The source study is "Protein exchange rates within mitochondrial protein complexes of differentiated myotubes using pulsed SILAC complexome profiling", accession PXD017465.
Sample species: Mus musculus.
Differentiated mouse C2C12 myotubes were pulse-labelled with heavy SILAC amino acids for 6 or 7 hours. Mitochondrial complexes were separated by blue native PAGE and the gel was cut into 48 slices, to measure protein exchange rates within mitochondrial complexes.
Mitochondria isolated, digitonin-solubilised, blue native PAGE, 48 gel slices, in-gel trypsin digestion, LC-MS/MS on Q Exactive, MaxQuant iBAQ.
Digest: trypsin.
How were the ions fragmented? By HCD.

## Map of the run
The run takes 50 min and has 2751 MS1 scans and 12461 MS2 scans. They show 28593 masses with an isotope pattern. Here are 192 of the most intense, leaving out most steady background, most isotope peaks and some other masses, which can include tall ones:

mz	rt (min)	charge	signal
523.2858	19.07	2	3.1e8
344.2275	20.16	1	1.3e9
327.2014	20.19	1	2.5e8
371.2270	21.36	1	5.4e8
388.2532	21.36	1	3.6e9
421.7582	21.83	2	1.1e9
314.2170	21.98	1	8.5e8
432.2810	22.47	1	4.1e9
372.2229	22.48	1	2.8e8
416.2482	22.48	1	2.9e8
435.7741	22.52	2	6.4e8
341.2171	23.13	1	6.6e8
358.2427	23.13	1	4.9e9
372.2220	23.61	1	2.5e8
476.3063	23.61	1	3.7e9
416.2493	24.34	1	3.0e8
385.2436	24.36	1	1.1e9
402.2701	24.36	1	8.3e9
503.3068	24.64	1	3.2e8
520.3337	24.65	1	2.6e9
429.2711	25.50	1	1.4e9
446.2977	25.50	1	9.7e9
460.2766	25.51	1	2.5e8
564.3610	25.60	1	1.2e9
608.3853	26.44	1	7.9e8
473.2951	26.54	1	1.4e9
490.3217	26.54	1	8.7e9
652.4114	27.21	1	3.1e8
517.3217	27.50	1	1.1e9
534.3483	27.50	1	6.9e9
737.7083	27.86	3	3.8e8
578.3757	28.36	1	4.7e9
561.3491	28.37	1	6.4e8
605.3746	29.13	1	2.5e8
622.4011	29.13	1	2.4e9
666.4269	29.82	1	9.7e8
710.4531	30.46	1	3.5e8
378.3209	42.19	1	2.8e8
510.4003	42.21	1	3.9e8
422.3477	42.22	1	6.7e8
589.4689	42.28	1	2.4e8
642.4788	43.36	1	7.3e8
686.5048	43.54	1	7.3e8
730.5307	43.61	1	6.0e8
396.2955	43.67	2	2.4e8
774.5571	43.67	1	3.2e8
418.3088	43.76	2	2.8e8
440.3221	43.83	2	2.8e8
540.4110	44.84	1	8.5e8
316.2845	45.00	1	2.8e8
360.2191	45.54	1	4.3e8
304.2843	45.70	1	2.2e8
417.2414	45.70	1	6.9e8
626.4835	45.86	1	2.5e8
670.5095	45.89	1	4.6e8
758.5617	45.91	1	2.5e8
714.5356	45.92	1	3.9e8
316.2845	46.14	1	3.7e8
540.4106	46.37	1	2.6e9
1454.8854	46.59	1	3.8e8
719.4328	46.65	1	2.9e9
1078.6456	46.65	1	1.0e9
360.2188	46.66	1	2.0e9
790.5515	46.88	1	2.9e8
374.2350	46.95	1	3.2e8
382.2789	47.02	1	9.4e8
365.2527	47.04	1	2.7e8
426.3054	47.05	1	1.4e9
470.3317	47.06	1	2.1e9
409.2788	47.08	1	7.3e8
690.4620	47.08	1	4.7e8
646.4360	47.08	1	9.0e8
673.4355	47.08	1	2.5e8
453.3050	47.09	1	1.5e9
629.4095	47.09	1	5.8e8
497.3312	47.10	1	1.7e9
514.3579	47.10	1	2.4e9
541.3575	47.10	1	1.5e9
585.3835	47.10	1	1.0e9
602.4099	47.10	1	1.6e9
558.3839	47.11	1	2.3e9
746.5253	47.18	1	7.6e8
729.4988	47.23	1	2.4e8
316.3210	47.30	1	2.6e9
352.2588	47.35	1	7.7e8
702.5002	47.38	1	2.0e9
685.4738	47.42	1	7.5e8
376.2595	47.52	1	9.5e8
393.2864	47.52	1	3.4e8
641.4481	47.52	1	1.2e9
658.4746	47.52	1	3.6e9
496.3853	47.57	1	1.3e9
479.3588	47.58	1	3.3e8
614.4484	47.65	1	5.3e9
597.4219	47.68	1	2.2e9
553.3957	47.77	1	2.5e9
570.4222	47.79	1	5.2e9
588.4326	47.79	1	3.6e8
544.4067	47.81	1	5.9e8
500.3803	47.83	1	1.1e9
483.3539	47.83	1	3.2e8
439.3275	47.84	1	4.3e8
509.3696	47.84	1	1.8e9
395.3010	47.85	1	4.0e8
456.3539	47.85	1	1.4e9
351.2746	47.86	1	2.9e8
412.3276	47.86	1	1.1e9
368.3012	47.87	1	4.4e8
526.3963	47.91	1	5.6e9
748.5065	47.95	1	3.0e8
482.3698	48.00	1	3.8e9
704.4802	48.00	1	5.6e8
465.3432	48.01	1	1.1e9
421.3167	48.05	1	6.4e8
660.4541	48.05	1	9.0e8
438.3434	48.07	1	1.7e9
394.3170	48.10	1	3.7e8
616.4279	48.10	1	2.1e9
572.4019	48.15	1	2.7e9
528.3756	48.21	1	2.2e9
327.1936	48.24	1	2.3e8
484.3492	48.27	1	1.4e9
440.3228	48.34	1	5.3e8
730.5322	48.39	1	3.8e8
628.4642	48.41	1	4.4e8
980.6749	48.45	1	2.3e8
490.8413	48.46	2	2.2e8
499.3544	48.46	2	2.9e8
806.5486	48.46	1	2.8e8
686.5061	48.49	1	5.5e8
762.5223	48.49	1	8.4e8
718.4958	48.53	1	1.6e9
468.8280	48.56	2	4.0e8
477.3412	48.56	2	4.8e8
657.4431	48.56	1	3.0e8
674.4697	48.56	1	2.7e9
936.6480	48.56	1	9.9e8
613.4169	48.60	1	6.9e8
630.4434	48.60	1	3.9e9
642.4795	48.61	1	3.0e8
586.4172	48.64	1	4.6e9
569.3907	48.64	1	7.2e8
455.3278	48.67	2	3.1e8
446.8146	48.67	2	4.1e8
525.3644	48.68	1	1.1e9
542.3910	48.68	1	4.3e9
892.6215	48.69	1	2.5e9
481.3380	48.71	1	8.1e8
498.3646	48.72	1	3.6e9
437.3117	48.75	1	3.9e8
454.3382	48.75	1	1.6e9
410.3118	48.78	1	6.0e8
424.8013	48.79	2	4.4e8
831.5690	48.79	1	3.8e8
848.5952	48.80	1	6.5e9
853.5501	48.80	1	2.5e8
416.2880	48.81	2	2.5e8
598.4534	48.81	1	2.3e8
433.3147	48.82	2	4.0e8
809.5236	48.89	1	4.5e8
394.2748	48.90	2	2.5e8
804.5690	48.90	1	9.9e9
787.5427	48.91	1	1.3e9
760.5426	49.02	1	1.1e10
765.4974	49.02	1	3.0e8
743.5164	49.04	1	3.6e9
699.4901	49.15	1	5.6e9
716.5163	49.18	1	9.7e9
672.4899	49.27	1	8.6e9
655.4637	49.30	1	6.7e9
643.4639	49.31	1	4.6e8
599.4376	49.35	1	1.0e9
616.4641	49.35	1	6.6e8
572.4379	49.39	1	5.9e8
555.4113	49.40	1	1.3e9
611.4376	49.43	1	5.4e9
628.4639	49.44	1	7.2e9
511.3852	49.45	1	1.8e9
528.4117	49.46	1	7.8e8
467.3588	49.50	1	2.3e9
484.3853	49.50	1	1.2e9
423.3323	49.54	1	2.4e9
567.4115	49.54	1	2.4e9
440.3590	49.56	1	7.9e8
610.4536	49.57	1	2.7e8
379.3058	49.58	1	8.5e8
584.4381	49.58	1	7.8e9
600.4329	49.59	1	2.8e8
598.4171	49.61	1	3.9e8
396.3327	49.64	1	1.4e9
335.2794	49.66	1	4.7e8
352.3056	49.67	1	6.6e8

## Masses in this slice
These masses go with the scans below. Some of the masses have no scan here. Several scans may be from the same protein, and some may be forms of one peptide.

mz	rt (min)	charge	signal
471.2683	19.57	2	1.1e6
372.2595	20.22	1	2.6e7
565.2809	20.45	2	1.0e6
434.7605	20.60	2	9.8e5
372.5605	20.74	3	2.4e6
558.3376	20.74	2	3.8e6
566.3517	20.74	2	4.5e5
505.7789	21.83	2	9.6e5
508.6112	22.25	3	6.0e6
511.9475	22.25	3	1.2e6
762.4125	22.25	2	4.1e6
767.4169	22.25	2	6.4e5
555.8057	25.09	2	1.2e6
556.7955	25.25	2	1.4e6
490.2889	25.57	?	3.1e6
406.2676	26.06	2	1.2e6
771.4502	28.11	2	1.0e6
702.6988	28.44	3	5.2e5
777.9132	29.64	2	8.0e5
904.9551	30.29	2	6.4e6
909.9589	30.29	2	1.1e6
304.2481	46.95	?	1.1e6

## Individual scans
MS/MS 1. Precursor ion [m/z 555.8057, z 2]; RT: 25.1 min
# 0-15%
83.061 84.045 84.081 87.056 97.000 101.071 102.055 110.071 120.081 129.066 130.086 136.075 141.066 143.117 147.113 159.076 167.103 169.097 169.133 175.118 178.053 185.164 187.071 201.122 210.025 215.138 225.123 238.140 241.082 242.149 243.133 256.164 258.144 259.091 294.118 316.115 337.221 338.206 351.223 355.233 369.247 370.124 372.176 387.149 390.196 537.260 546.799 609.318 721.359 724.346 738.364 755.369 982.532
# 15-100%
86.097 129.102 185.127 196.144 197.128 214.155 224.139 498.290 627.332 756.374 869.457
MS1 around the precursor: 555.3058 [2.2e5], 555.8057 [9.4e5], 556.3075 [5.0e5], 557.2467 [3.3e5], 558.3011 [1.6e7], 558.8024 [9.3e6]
Peptide candidates:
- QLLEEELAR[+10.0083], probability 0.99
Fragment assignments:
y_1	185.127
y_2	256.164
y_3	369.247
y_4	498.290
y_5	627.332
y_6	756.374
y_7	869.457
b_2	242.149
b_3	355.233
y_5-H2O	609.318
y_6-H2O	738.364
b_2-H2O	224.139
b_2-NH3	225.123
b_3-H2O	337.221
b_3-NH3	338.206
b_6-H2O	724.346
a_1	101.071
a_2	214.155
parent-H2O²⁺	546.799
int. LE-CO	215.138
int. EE-H2O	241.082
int. LE	243.133
int. EE	259.091
int. LEE	372.176
immonium E-H2O	84.045
immonium L/I	86.097
immonium E	102.055

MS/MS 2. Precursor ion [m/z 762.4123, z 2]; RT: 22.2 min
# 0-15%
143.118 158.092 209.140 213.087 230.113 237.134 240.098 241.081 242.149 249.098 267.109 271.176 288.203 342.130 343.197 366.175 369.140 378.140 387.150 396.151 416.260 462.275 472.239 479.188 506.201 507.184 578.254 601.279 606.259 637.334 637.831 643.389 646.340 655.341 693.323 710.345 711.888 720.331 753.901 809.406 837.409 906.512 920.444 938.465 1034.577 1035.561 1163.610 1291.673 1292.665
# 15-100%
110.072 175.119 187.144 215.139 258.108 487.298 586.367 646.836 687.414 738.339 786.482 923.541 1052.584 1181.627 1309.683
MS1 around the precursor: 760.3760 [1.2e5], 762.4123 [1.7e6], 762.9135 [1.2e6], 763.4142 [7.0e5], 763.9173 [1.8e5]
Peptide candidates:
- TLQEEHVTVAQLR, probability 0.99
Fragment assignments:
y_1	175.119
y_2	288.203
y_3	416.260
y_4	487.298
y_5	586.367
y_6	687.414
y_7	786.482
y_8	923.541
y_8²⁺	462.275
y_9	1052.584
y_10	1181.627
y_11	1309.683
y_11²⁺	655.341
y_12²⁺	711.888
b_2	215.139
b_3	343.197
b_4	472.239
b_5	601.279
b_6	738.339
b_7	837.409
b_8	938.465
y_1-NH3	158.092
y_2-NH3	271.176
y_8-NH3	906.512
y_9-H2O	1034.577
y_9-NH3	1035.561
y_10-H2O	1163.610
y_11-H2O	1291.673
y_11-NH3	1292.665
y_11-H2O²⁺	646.340
y_11-NH3²⁺	646.836
b_6-H2O	720.331
b_8-H2O	920.444
a_2	187.144
a_6	710.345
parent-NH3²⁺	753.901
int. HV-CO	209.140
int. QE-CO	230.113
int. HV	237.134
int. QE-H2O	240.098
int. LQ	242.149
int. EH-H2O	249.098
int. QE	258.108
int. EH	267.109
int. EHV	366.175
int. QEE-H2O	369.140
int. EEH-H2O	378.140
int. QEE	387.150
int. EEH	396.151
immonium H	110.072

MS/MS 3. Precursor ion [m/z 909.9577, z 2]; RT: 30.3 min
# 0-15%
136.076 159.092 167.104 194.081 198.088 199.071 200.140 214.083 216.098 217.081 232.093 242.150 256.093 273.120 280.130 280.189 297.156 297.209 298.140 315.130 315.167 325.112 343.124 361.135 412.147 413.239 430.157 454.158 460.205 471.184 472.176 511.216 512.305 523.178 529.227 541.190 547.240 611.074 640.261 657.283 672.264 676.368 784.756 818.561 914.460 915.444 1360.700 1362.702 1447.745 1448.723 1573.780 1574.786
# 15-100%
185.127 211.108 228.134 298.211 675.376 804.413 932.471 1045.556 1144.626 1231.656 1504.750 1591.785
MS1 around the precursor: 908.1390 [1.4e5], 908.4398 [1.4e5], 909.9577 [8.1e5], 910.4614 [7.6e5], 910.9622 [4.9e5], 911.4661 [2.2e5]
Peptide candidates:
- VQSGSESVIQEYVDLR[+10.0083], probability 0.99
Fragment assignments:
y_1	185.127
y_2	298.211
y_3	413.239
y_4	512.305
y_5	675.376
y_6	804.413
y_7	932.471
y_8	1045.556
y_9	1144.626
y_10	1231.656
y_11	1360.700
y_13	1504.750
y_14	1591.785
b_2	228.134
b_3	315.167
y_7-H2O	914.460
y_7-NH3	915.444
y_14-H2O	1573.780
b_2-NH3	211.108
b_3-H2O	297.156
b_3-NH3	298.140
b_7-H2O	657.283
a_2	200.140
int. QS-H2O	198.088
int. SE-H2O	199.071
int. SGS-H2O	214.083
int. QS	216.098
int. SE	217.081
int. SGS	232.093
int. IQ	242.150
int. QSG	273.120
int. SGSE	361.135
immonium Y	136.076
y_14-H2O isotope	1574.786

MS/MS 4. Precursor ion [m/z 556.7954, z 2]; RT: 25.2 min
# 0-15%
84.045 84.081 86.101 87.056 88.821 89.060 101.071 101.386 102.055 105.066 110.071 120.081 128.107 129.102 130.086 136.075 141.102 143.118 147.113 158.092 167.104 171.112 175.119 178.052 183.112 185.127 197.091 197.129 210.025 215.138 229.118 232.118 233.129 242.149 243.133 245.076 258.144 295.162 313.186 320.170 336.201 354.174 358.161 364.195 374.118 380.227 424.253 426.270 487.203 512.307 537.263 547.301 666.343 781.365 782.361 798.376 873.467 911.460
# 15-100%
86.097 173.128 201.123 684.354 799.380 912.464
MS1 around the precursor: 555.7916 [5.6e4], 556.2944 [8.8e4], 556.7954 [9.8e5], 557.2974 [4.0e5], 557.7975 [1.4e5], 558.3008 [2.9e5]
Peptide candidates:
- SILDEELQR[+10.0083], probability 0.99
Fragment assignments:
y_1	185.127
y_2	313.186
y_3	426.270
y_5	684.354
y_6	799.380
y_7	912.464
b_2	201.123
y_5-H2O	666.343
y_6-H2O	781.365
y_6-NH3	782.361
b_2-H2O	183.112
a_2	173.128
int. EL-CO	215.138
int. LD	229.118
int. LQ	242.149
int. EL	243.133
int. DE	245.076
int. LDE	358.161
int. DEE	374.118
int. LDEE	487.203
immonium E-H2O	84.045
immonium L/I	86.097
immonium Q	101.071
immonium E	102.055

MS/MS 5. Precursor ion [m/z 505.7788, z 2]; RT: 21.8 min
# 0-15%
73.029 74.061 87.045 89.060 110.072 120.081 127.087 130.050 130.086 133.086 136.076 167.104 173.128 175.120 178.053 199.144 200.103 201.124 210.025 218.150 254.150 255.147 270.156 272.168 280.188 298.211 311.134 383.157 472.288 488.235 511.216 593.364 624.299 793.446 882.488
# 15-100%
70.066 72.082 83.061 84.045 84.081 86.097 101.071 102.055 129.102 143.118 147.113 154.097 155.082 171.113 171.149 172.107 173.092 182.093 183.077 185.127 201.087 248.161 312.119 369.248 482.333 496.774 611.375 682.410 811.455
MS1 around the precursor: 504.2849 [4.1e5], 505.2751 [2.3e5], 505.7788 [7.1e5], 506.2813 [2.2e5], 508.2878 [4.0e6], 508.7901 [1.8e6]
Peptide candidates:
- QAEAELALR[+10.0083], probability 0.99
Fragment assignments:
y_1	185.127
y_2	298.211
y_3	369.248
y_4	482.333
y_5	611.375
y_6	682.410
y_7	811.455
y_8	882.488
b_2	200.103
y_5-H2O	593.364
y_7-H2O	793.446
b_2-H2O	182.093
b_2-NH3	183.077
b_3-H2O	311.134
b_3-NH3	312.119
b_4-NH3	383.157
b_5-H2O	511.216
b_6-H2O	624.299
a_1	101.071
a_2	172.107
parent-H2O²⁺	496.774
int. AE-CO	173.092
int. AE	201.087
immonium E-H2O	84.045
immonium L/I	86.097
immonium E	102.055

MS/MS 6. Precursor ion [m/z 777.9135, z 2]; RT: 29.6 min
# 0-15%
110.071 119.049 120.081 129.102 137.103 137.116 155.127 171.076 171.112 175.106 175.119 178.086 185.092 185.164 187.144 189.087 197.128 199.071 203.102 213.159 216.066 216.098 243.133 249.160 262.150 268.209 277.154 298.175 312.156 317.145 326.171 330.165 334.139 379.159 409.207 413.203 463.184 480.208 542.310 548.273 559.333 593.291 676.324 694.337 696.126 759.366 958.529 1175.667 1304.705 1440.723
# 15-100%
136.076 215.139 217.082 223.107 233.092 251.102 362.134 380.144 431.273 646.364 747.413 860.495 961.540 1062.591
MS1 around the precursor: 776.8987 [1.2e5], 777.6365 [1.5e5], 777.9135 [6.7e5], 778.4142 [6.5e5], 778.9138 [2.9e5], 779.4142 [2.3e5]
Peptide candidates:
- YSELTTLTSQYIK[+8.0142], probability 0.99
Fragment assignments:
y_1	155.127
y_2	268.209
y_3	431.273
y_4	559.333
y_5	646.364
y_6	747.413
y_7	860.495
y_8	961.540
y_9	1062.591
y_10	1175.667
y_11	1304.705
b_2	251.102
b_3	380.144
y_1-H2O	137.116
y_4-NH3	542.310
b_2-H2O	233.092
b_3-H2O	362.134
a_2	223.107
int. TS-H2O	171.076
int. TT-CO	175.106
int. TT-H2O	185.092
int. LT-CO	187.144
int. TS	189.087
int. LT-H2O	197.128
int. SE-H2O	199.071
int. TT	203.102
int. LT	215.139
int. SQ	216.098
int. SE	217.082
int. EL	243.133
int. YI-CO	249.160
int. YI	277.154
int. SEL-H2O	312.156
int. TSQ	317.145
int. SEL	330.165
int. SQY	379.159
int. TSQY	480.208
immonium Y	136.076

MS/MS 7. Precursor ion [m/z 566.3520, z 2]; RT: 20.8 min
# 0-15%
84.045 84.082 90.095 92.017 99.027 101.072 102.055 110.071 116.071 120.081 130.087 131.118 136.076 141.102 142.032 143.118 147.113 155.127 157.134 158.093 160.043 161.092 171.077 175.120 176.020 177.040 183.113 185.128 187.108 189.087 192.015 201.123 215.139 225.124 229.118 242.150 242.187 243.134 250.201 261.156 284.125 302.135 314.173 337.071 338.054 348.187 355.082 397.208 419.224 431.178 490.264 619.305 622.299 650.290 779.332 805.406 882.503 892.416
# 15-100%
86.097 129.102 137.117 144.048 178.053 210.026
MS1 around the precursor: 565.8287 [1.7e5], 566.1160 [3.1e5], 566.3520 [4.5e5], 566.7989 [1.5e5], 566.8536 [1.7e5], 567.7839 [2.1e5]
Peptide candidates: unassigned

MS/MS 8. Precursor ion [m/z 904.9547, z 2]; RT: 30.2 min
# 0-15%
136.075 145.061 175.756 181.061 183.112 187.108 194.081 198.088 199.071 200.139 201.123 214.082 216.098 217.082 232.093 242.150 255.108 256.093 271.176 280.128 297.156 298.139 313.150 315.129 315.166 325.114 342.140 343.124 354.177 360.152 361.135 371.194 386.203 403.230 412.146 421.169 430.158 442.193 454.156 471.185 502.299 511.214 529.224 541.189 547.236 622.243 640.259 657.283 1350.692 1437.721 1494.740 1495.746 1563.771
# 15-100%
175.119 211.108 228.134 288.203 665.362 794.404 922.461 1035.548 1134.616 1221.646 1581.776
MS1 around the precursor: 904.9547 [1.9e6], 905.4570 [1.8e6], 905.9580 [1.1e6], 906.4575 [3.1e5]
Compared with scan 3, this peptide measures about 10.01 Da lighter. Shared peaks include that scan's b_2 and b_3. Shifted by that mass: scan 3's y_1 to 175.119, y_2 to 288.203, y_3 to 403.230, y_4 to 502.299, y_5 to 665.362.
Peptide candidates:
- VQSGSESVIQEYVDLR, probability 0.99
Fragment assignments:
y_1	175.119
y_2	288.203
y_3	403.230
y_4	502.299
y_5	665.362
y_6	794.404
y_7	922.461
y_8	1035.548
y_9	1134.616
y_10	1221.646
y_11	1350.692
y_12	1437.721
y_13	1494.740
y_14	1581.776
b_2	228.134
b_3	315.166
y_2-NH3	271.176
y_3-NH3	386.203
y_14-H2O	1563.771
b_2-NH3	211.108
b_3-H2O	297.156
b_3-NH3	298.139
b_4-H2O	354.177
b_5-NH3	442.193
b_7-H2O	657.283
a_2	200.139
int. SG	145.061
int. SV	187.108
int. QS-H2O	198.088
int. SE-H2O	199.071
int. SGS-H2O	214.082
int. QS	216.098
int. SE	217.082
int. SGS	232.093
int. IQ	242.150
int. QSGS	360.152
int. SGSE	361.135
int. IQE	371.194
int. QEY	421.169
immonium Y	136.075
y_13 isotope	1495.746

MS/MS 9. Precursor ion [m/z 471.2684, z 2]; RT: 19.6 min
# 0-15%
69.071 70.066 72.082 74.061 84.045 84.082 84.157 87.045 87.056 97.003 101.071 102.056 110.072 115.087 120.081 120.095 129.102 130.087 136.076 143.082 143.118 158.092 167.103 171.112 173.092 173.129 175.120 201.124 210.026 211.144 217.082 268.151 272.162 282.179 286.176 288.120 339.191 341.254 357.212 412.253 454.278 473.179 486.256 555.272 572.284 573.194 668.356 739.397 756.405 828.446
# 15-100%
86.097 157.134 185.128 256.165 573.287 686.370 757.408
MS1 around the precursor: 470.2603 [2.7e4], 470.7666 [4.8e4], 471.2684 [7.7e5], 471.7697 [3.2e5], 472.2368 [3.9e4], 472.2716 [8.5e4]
Peptide candidates:
- LAAISEATR[+10.0083], probability 0.99
Fragment assignments:
y_2	286.176
y_3	357.212
y_4	486.256
y_5	573.287
y_6	686.370
y_8	828.446
b_2	185.128
b_3	256.165
b_8	757.408
y_5-H2O	555.272
y_6-H2O	668.356
b_8-H2O	739.397
a_2	157.134
int. AA-CO	115.087
int. AA	143.082
int. AT	173.092
int. IS-CO	173.129
int. IS	201.124
int. SE	217.082
int. AIS	272.162
int. SEA	288.120
immonium T	74.061
immonium E-H2O	84.045
immonium L/I	86.097
immonium E	102.056

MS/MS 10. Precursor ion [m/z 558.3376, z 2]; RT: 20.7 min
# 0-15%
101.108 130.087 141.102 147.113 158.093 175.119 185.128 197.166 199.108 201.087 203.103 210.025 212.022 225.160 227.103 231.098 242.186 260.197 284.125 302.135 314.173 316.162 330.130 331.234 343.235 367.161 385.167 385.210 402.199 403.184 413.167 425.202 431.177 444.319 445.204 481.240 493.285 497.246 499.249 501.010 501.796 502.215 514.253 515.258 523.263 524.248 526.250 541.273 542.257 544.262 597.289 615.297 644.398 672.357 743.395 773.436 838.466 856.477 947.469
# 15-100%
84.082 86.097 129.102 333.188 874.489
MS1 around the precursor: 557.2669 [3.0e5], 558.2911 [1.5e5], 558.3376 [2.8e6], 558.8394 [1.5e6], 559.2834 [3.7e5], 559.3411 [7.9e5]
Peptide candidates:
- LKTEAEIALK, probability 0.99
Fragment assignments:
y_1	147.113
y_2	260.197
y_3	331.234
y_4	444.319
y_6	644.398
y_7	773.436
y_8	874.489
y_9²⁺	501.796
b_2	242.186
b_3	343.235
b_6	672.357
b_8	856.477
y_1-H2O	129.102
y_1-NH3	130.087
y_9-NH3²⁺	493.285
b_2-NH3	225.160
b_8-H2O	838.466
int. TEA-H2O	284.125
int. TEA	302.135
int. AEI	314.173
int. EAE	330.130
int. AEIA	385.210
int. TEAE	431.177
immonium K-NH3	84.082
immonium L/I	86.097
immonium K	101.108

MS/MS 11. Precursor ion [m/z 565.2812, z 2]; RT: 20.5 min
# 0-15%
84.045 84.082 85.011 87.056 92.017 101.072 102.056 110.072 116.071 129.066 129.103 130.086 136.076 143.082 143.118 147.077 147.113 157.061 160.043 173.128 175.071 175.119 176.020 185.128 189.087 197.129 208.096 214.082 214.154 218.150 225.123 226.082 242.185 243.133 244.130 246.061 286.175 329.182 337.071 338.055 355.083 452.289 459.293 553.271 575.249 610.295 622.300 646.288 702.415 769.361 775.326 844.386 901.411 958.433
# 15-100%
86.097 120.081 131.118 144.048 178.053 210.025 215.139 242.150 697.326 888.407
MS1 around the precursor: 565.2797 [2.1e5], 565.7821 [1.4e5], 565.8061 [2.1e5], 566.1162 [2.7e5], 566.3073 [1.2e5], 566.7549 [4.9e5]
Peptide candidates:
- LQLEAC[+57.0215]ETR[+10.0083], probability 0.99
Fragment assignments:
y_1	185.128
y_2	286.175
y_4	575.249
y_5	646.288
y_6	775.326
y_7	888.407
b_2	242.150
b_7	844.386
b_2-NH3	225.123
b_6-H2O	697.326
a_2	214.154
immonium E-H2O	84.045
immonium L/I	86.097
immonium Q	101.072
immonium E	102.056

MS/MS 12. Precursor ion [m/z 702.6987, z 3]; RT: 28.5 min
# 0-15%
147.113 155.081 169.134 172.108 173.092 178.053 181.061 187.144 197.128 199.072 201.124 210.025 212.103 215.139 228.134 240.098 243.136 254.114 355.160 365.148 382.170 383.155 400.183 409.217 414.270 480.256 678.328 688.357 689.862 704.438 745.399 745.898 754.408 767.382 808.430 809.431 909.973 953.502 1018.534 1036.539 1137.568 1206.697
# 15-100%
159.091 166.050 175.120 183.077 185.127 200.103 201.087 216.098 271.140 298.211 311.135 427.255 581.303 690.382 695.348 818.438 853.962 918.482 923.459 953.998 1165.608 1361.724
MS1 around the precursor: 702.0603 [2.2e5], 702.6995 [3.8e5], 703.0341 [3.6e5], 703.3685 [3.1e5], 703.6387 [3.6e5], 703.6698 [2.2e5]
Peptide candidates:
- AQAEAQQPVFNTLR[+10.0083]DELR[+10.0083], probability 0.99
Fragment assignments:
y_1	185.127
y_2	298.211
y_3	427.255
y_11²⁺	690.382
y_12²⁺	754.408
y_13²⁺	818.438
y_14²⁺	853.962
y_15²⁺	918.482
y_16²⁺	953.998
b_2	200.103
b_3	271.140
b_4	400.183
b_9	923.459
y_12-H2O²⁺	745.399
y_12-NH3²⁺	745.898
y_13-H2O²⁺	809.431
y_15-NH3²⁺	909.973
b_2-NH3	183.077
b_3-NH3	254.114
b_4-H2O	382.170
b_4-NH3	383.155
a_2	172.108
int. PV-CO	169.134
int. AE-CO	173.092
int. TL-CO	187.144
int. PV	197.128
int. AE	201.087
int. TL	215.139
int. NT	216.098
int. EL	243.136

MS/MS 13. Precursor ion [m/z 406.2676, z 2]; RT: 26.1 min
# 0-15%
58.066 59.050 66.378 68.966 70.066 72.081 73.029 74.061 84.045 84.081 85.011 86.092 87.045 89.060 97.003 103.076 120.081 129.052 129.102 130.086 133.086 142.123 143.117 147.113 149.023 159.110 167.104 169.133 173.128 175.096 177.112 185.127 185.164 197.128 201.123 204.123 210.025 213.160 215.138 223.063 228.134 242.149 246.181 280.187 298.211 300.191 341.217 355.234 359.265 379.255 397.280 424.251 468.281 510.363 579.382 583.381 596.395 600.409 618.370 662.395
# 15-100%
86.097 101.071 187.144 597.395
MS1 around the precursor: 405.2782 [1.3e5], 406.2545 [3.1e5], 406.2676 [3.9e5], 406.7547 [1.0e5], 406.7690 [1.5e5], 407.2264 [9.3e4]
Peptide candidates:
- TISLVIR[+10.0083], probability 0.98
Fragment assignments:
y_1	185.127
y_2	298.211
y_3	397.280
y_4	510.363
y_5	597.395
b_2	215.138
y_5-H2O	579.382
b_2-H2O	197.128
a_1	74.061
a_2	187.144
int. IS-CO	173.128
int. LV-CO	185.164
int. IS	201.123
int. LV	213.160
int. SLV	300.191
immonium V	72.081
immonium L/I	86.097

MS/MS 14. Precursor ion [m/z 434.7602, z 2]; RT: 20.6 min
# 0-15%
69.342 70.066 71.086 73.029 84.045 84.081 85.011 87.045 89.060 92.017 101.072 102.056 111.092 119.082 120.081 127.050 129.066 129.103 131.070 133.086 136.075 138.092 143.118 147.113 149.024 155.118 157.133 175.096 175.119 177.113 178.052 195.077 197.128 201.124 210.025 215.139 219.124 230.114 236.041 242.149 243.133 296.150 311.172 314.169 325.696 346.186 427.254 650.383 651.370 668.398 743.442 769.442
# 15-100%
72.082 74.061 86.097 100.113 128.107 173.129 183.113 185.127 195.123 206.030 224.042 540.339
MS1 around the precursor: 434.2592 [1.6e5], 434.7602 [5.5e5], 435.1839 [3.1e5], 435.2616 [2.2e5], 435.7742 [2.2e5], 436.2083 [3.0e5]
Peptide candidates:
- VTQLLER[+10.0083], probability 0.99
Fragment assignments:
y_1	185.127
y_2	314.169
y_3	427.254
y_4	540.339
y_5	668.398
y_6	769.442
b_2	201.124
y_5-H2O	650.383
y_5-NH3	651.370
y_5-H2O²⁺	325.696
b_2-H2O	183.113
b_3-H2O	311.172
a_2	173.129
int. LE-CO	215.139
int. TQ	230.114
int. QL	242.149
int. LE	243.133
immonium V	72.082
immonium T	74.061
immonium E-H2O	84.045
immonium L/I	86.097
immonium Q	101.072
immonium E	102.056

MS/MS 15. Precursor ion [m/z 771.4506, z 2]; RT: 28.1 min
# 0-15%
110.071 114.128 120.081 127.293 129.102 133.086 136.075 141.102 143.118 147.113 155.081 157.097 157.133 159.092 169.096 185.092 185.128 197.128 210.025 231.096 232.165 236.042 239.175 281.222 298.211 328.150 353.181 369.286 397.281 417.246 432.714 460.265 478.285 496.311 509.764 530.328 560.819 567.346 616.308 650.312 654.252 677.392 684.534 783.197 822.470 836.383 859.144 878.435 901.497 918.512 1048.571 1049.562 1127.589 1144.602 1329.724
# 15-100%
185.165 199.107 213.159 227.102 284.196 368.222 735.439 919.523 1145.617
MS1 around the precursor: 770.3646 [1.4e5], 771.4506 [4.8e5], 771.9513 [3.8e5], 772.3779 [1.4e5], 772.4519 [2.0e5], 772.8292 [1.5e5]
Peptide candidates:
- VLALPEPSPAAPTLR[+10.0083], probability 0.99
Fragment assignments:
y_1	185.128
y_2	298.211
y_4	496.311
y_5	567.346
y_7	735.439
y_7²⁺	368.222
y_8	822.470
y_9	919.523
y_9²⁺	460.265
y_10	1048.571
y_11	1145.617
b_2	213.159
b_3	284.196
b_4	397.281
a_2	185.165
a_4	369.286
int. PA-CO	141.102
int. PS-CO	157.097
int. PA	169.096
int. PS	185.092
int. PT	199.107
int. PE	227.102
int. PSPA	353.181

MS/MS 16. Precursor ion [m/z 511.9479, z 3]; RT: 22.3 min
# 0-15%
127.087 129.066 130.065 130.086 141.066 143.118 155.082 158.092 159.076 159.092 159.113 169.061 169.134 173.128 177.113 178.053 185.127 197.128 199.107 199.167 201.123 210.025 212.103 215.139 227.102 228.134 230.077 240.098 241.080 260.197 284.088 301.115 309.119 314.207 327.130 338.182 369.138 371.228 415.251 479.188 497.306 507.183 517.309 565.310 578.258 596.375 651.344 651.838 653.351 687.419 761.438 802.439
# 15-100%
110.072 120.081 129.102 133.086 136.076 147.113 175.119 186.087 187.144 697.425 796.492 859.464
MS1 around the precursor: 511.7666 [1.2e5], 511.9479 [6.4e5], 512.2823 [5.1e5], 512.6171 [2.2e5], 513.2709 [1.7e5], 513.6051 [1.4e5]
Relative to scan 2, this peptide measures about 10.01 Da heavier. Recurring here: that scan's b_2. Shifted by that mass: scan 2's y_1 to 185.127, y_4 to 497.306, y_5 to 596.375, y_6 to 697.425, y_7 to 796.492.
Peptide candidates:
- TLQEEHVTVAQLR[+10.0083], probability 0.99
Fragment assignments:
y_1	185.127
y_4	497.306
y_5	596.375
y_6	697.425
y_7	796.492
b_2	215.139
y_11-H2O²⁺	651.344
y_11-NH3²⁺	651.838
b_2-H2O	197.128
a_2	187.144
int. HVT	338.182
int. VTVA	371.228
immonium H	110.072

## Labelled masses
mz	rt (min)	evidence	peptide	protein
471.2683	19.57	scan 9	LAAISEATR[+10.0083]	Plec
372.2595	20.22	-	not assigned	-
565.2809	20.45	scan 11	LQLEAC[+57.0215]ETR[+10.0083]	Plec
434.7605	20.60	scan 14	VTQLLER[+10.0083]	Plec (or a close relative)
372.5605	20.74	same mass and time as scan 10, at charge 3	LKTEAEIALK	Plec
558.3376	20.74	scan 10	LKTEAEIALK	Plec
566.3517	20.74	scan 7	not assigned	-
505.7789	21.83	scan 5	QAEAELALR[+10.0083]	Plec
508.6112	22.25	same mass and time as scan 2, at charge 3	TLQEEHVTVAQLR	Plec
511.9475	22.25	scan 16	TLQEEHVTVAQLR[+10.0083]	Plec
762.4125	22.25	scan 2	TLQEEHVTVAQLR	Plec
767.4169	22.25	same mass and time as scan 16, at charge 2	TLQEEHVTVAQLR[+10.0083]	Plec
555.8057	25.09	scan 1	QLLEEELAR[+10.0083]	Plec
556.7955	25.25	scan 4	SILDEELQR[+10.0083]	Plec
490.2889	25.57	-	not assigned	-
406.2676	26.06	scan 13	TISLVIR[+10.0083]	Plec
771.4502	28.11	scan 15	VLALPEPSPAAPTLR[+10.0083]	Plec
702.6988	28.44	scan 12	AQAEAQQPVFNTLR[+10.0083]DELR[+10.0083]	Plec
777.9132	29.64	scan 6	YSELTTLTSQYIK[+8.0142]	Plec
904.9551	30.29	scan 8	VQSGSESVIQEYVDLR	Plec
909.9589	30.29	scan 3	VQSGSESVIQEYVDLR[+10.0083]	Plec
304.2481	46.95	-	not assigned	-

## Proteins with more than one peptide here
- Scans 1, 2, 3, 4, 5, 6, 8, 9, 10, 11, 12, 13, 14, 15 and 16: 13 peptides of Plectin (Plec, Q9QXS1). These scans cover residues 1139-1147, 1195-1209, 1235-1241, 1282-1299, 1326-1332, 1450-1465, 1468-1480, 1657-1665, 1740-1752, 1875-1883, 1984-2002 and 2348-2356 of its 4691 residues. 1 of the peptides could also come from a close relative.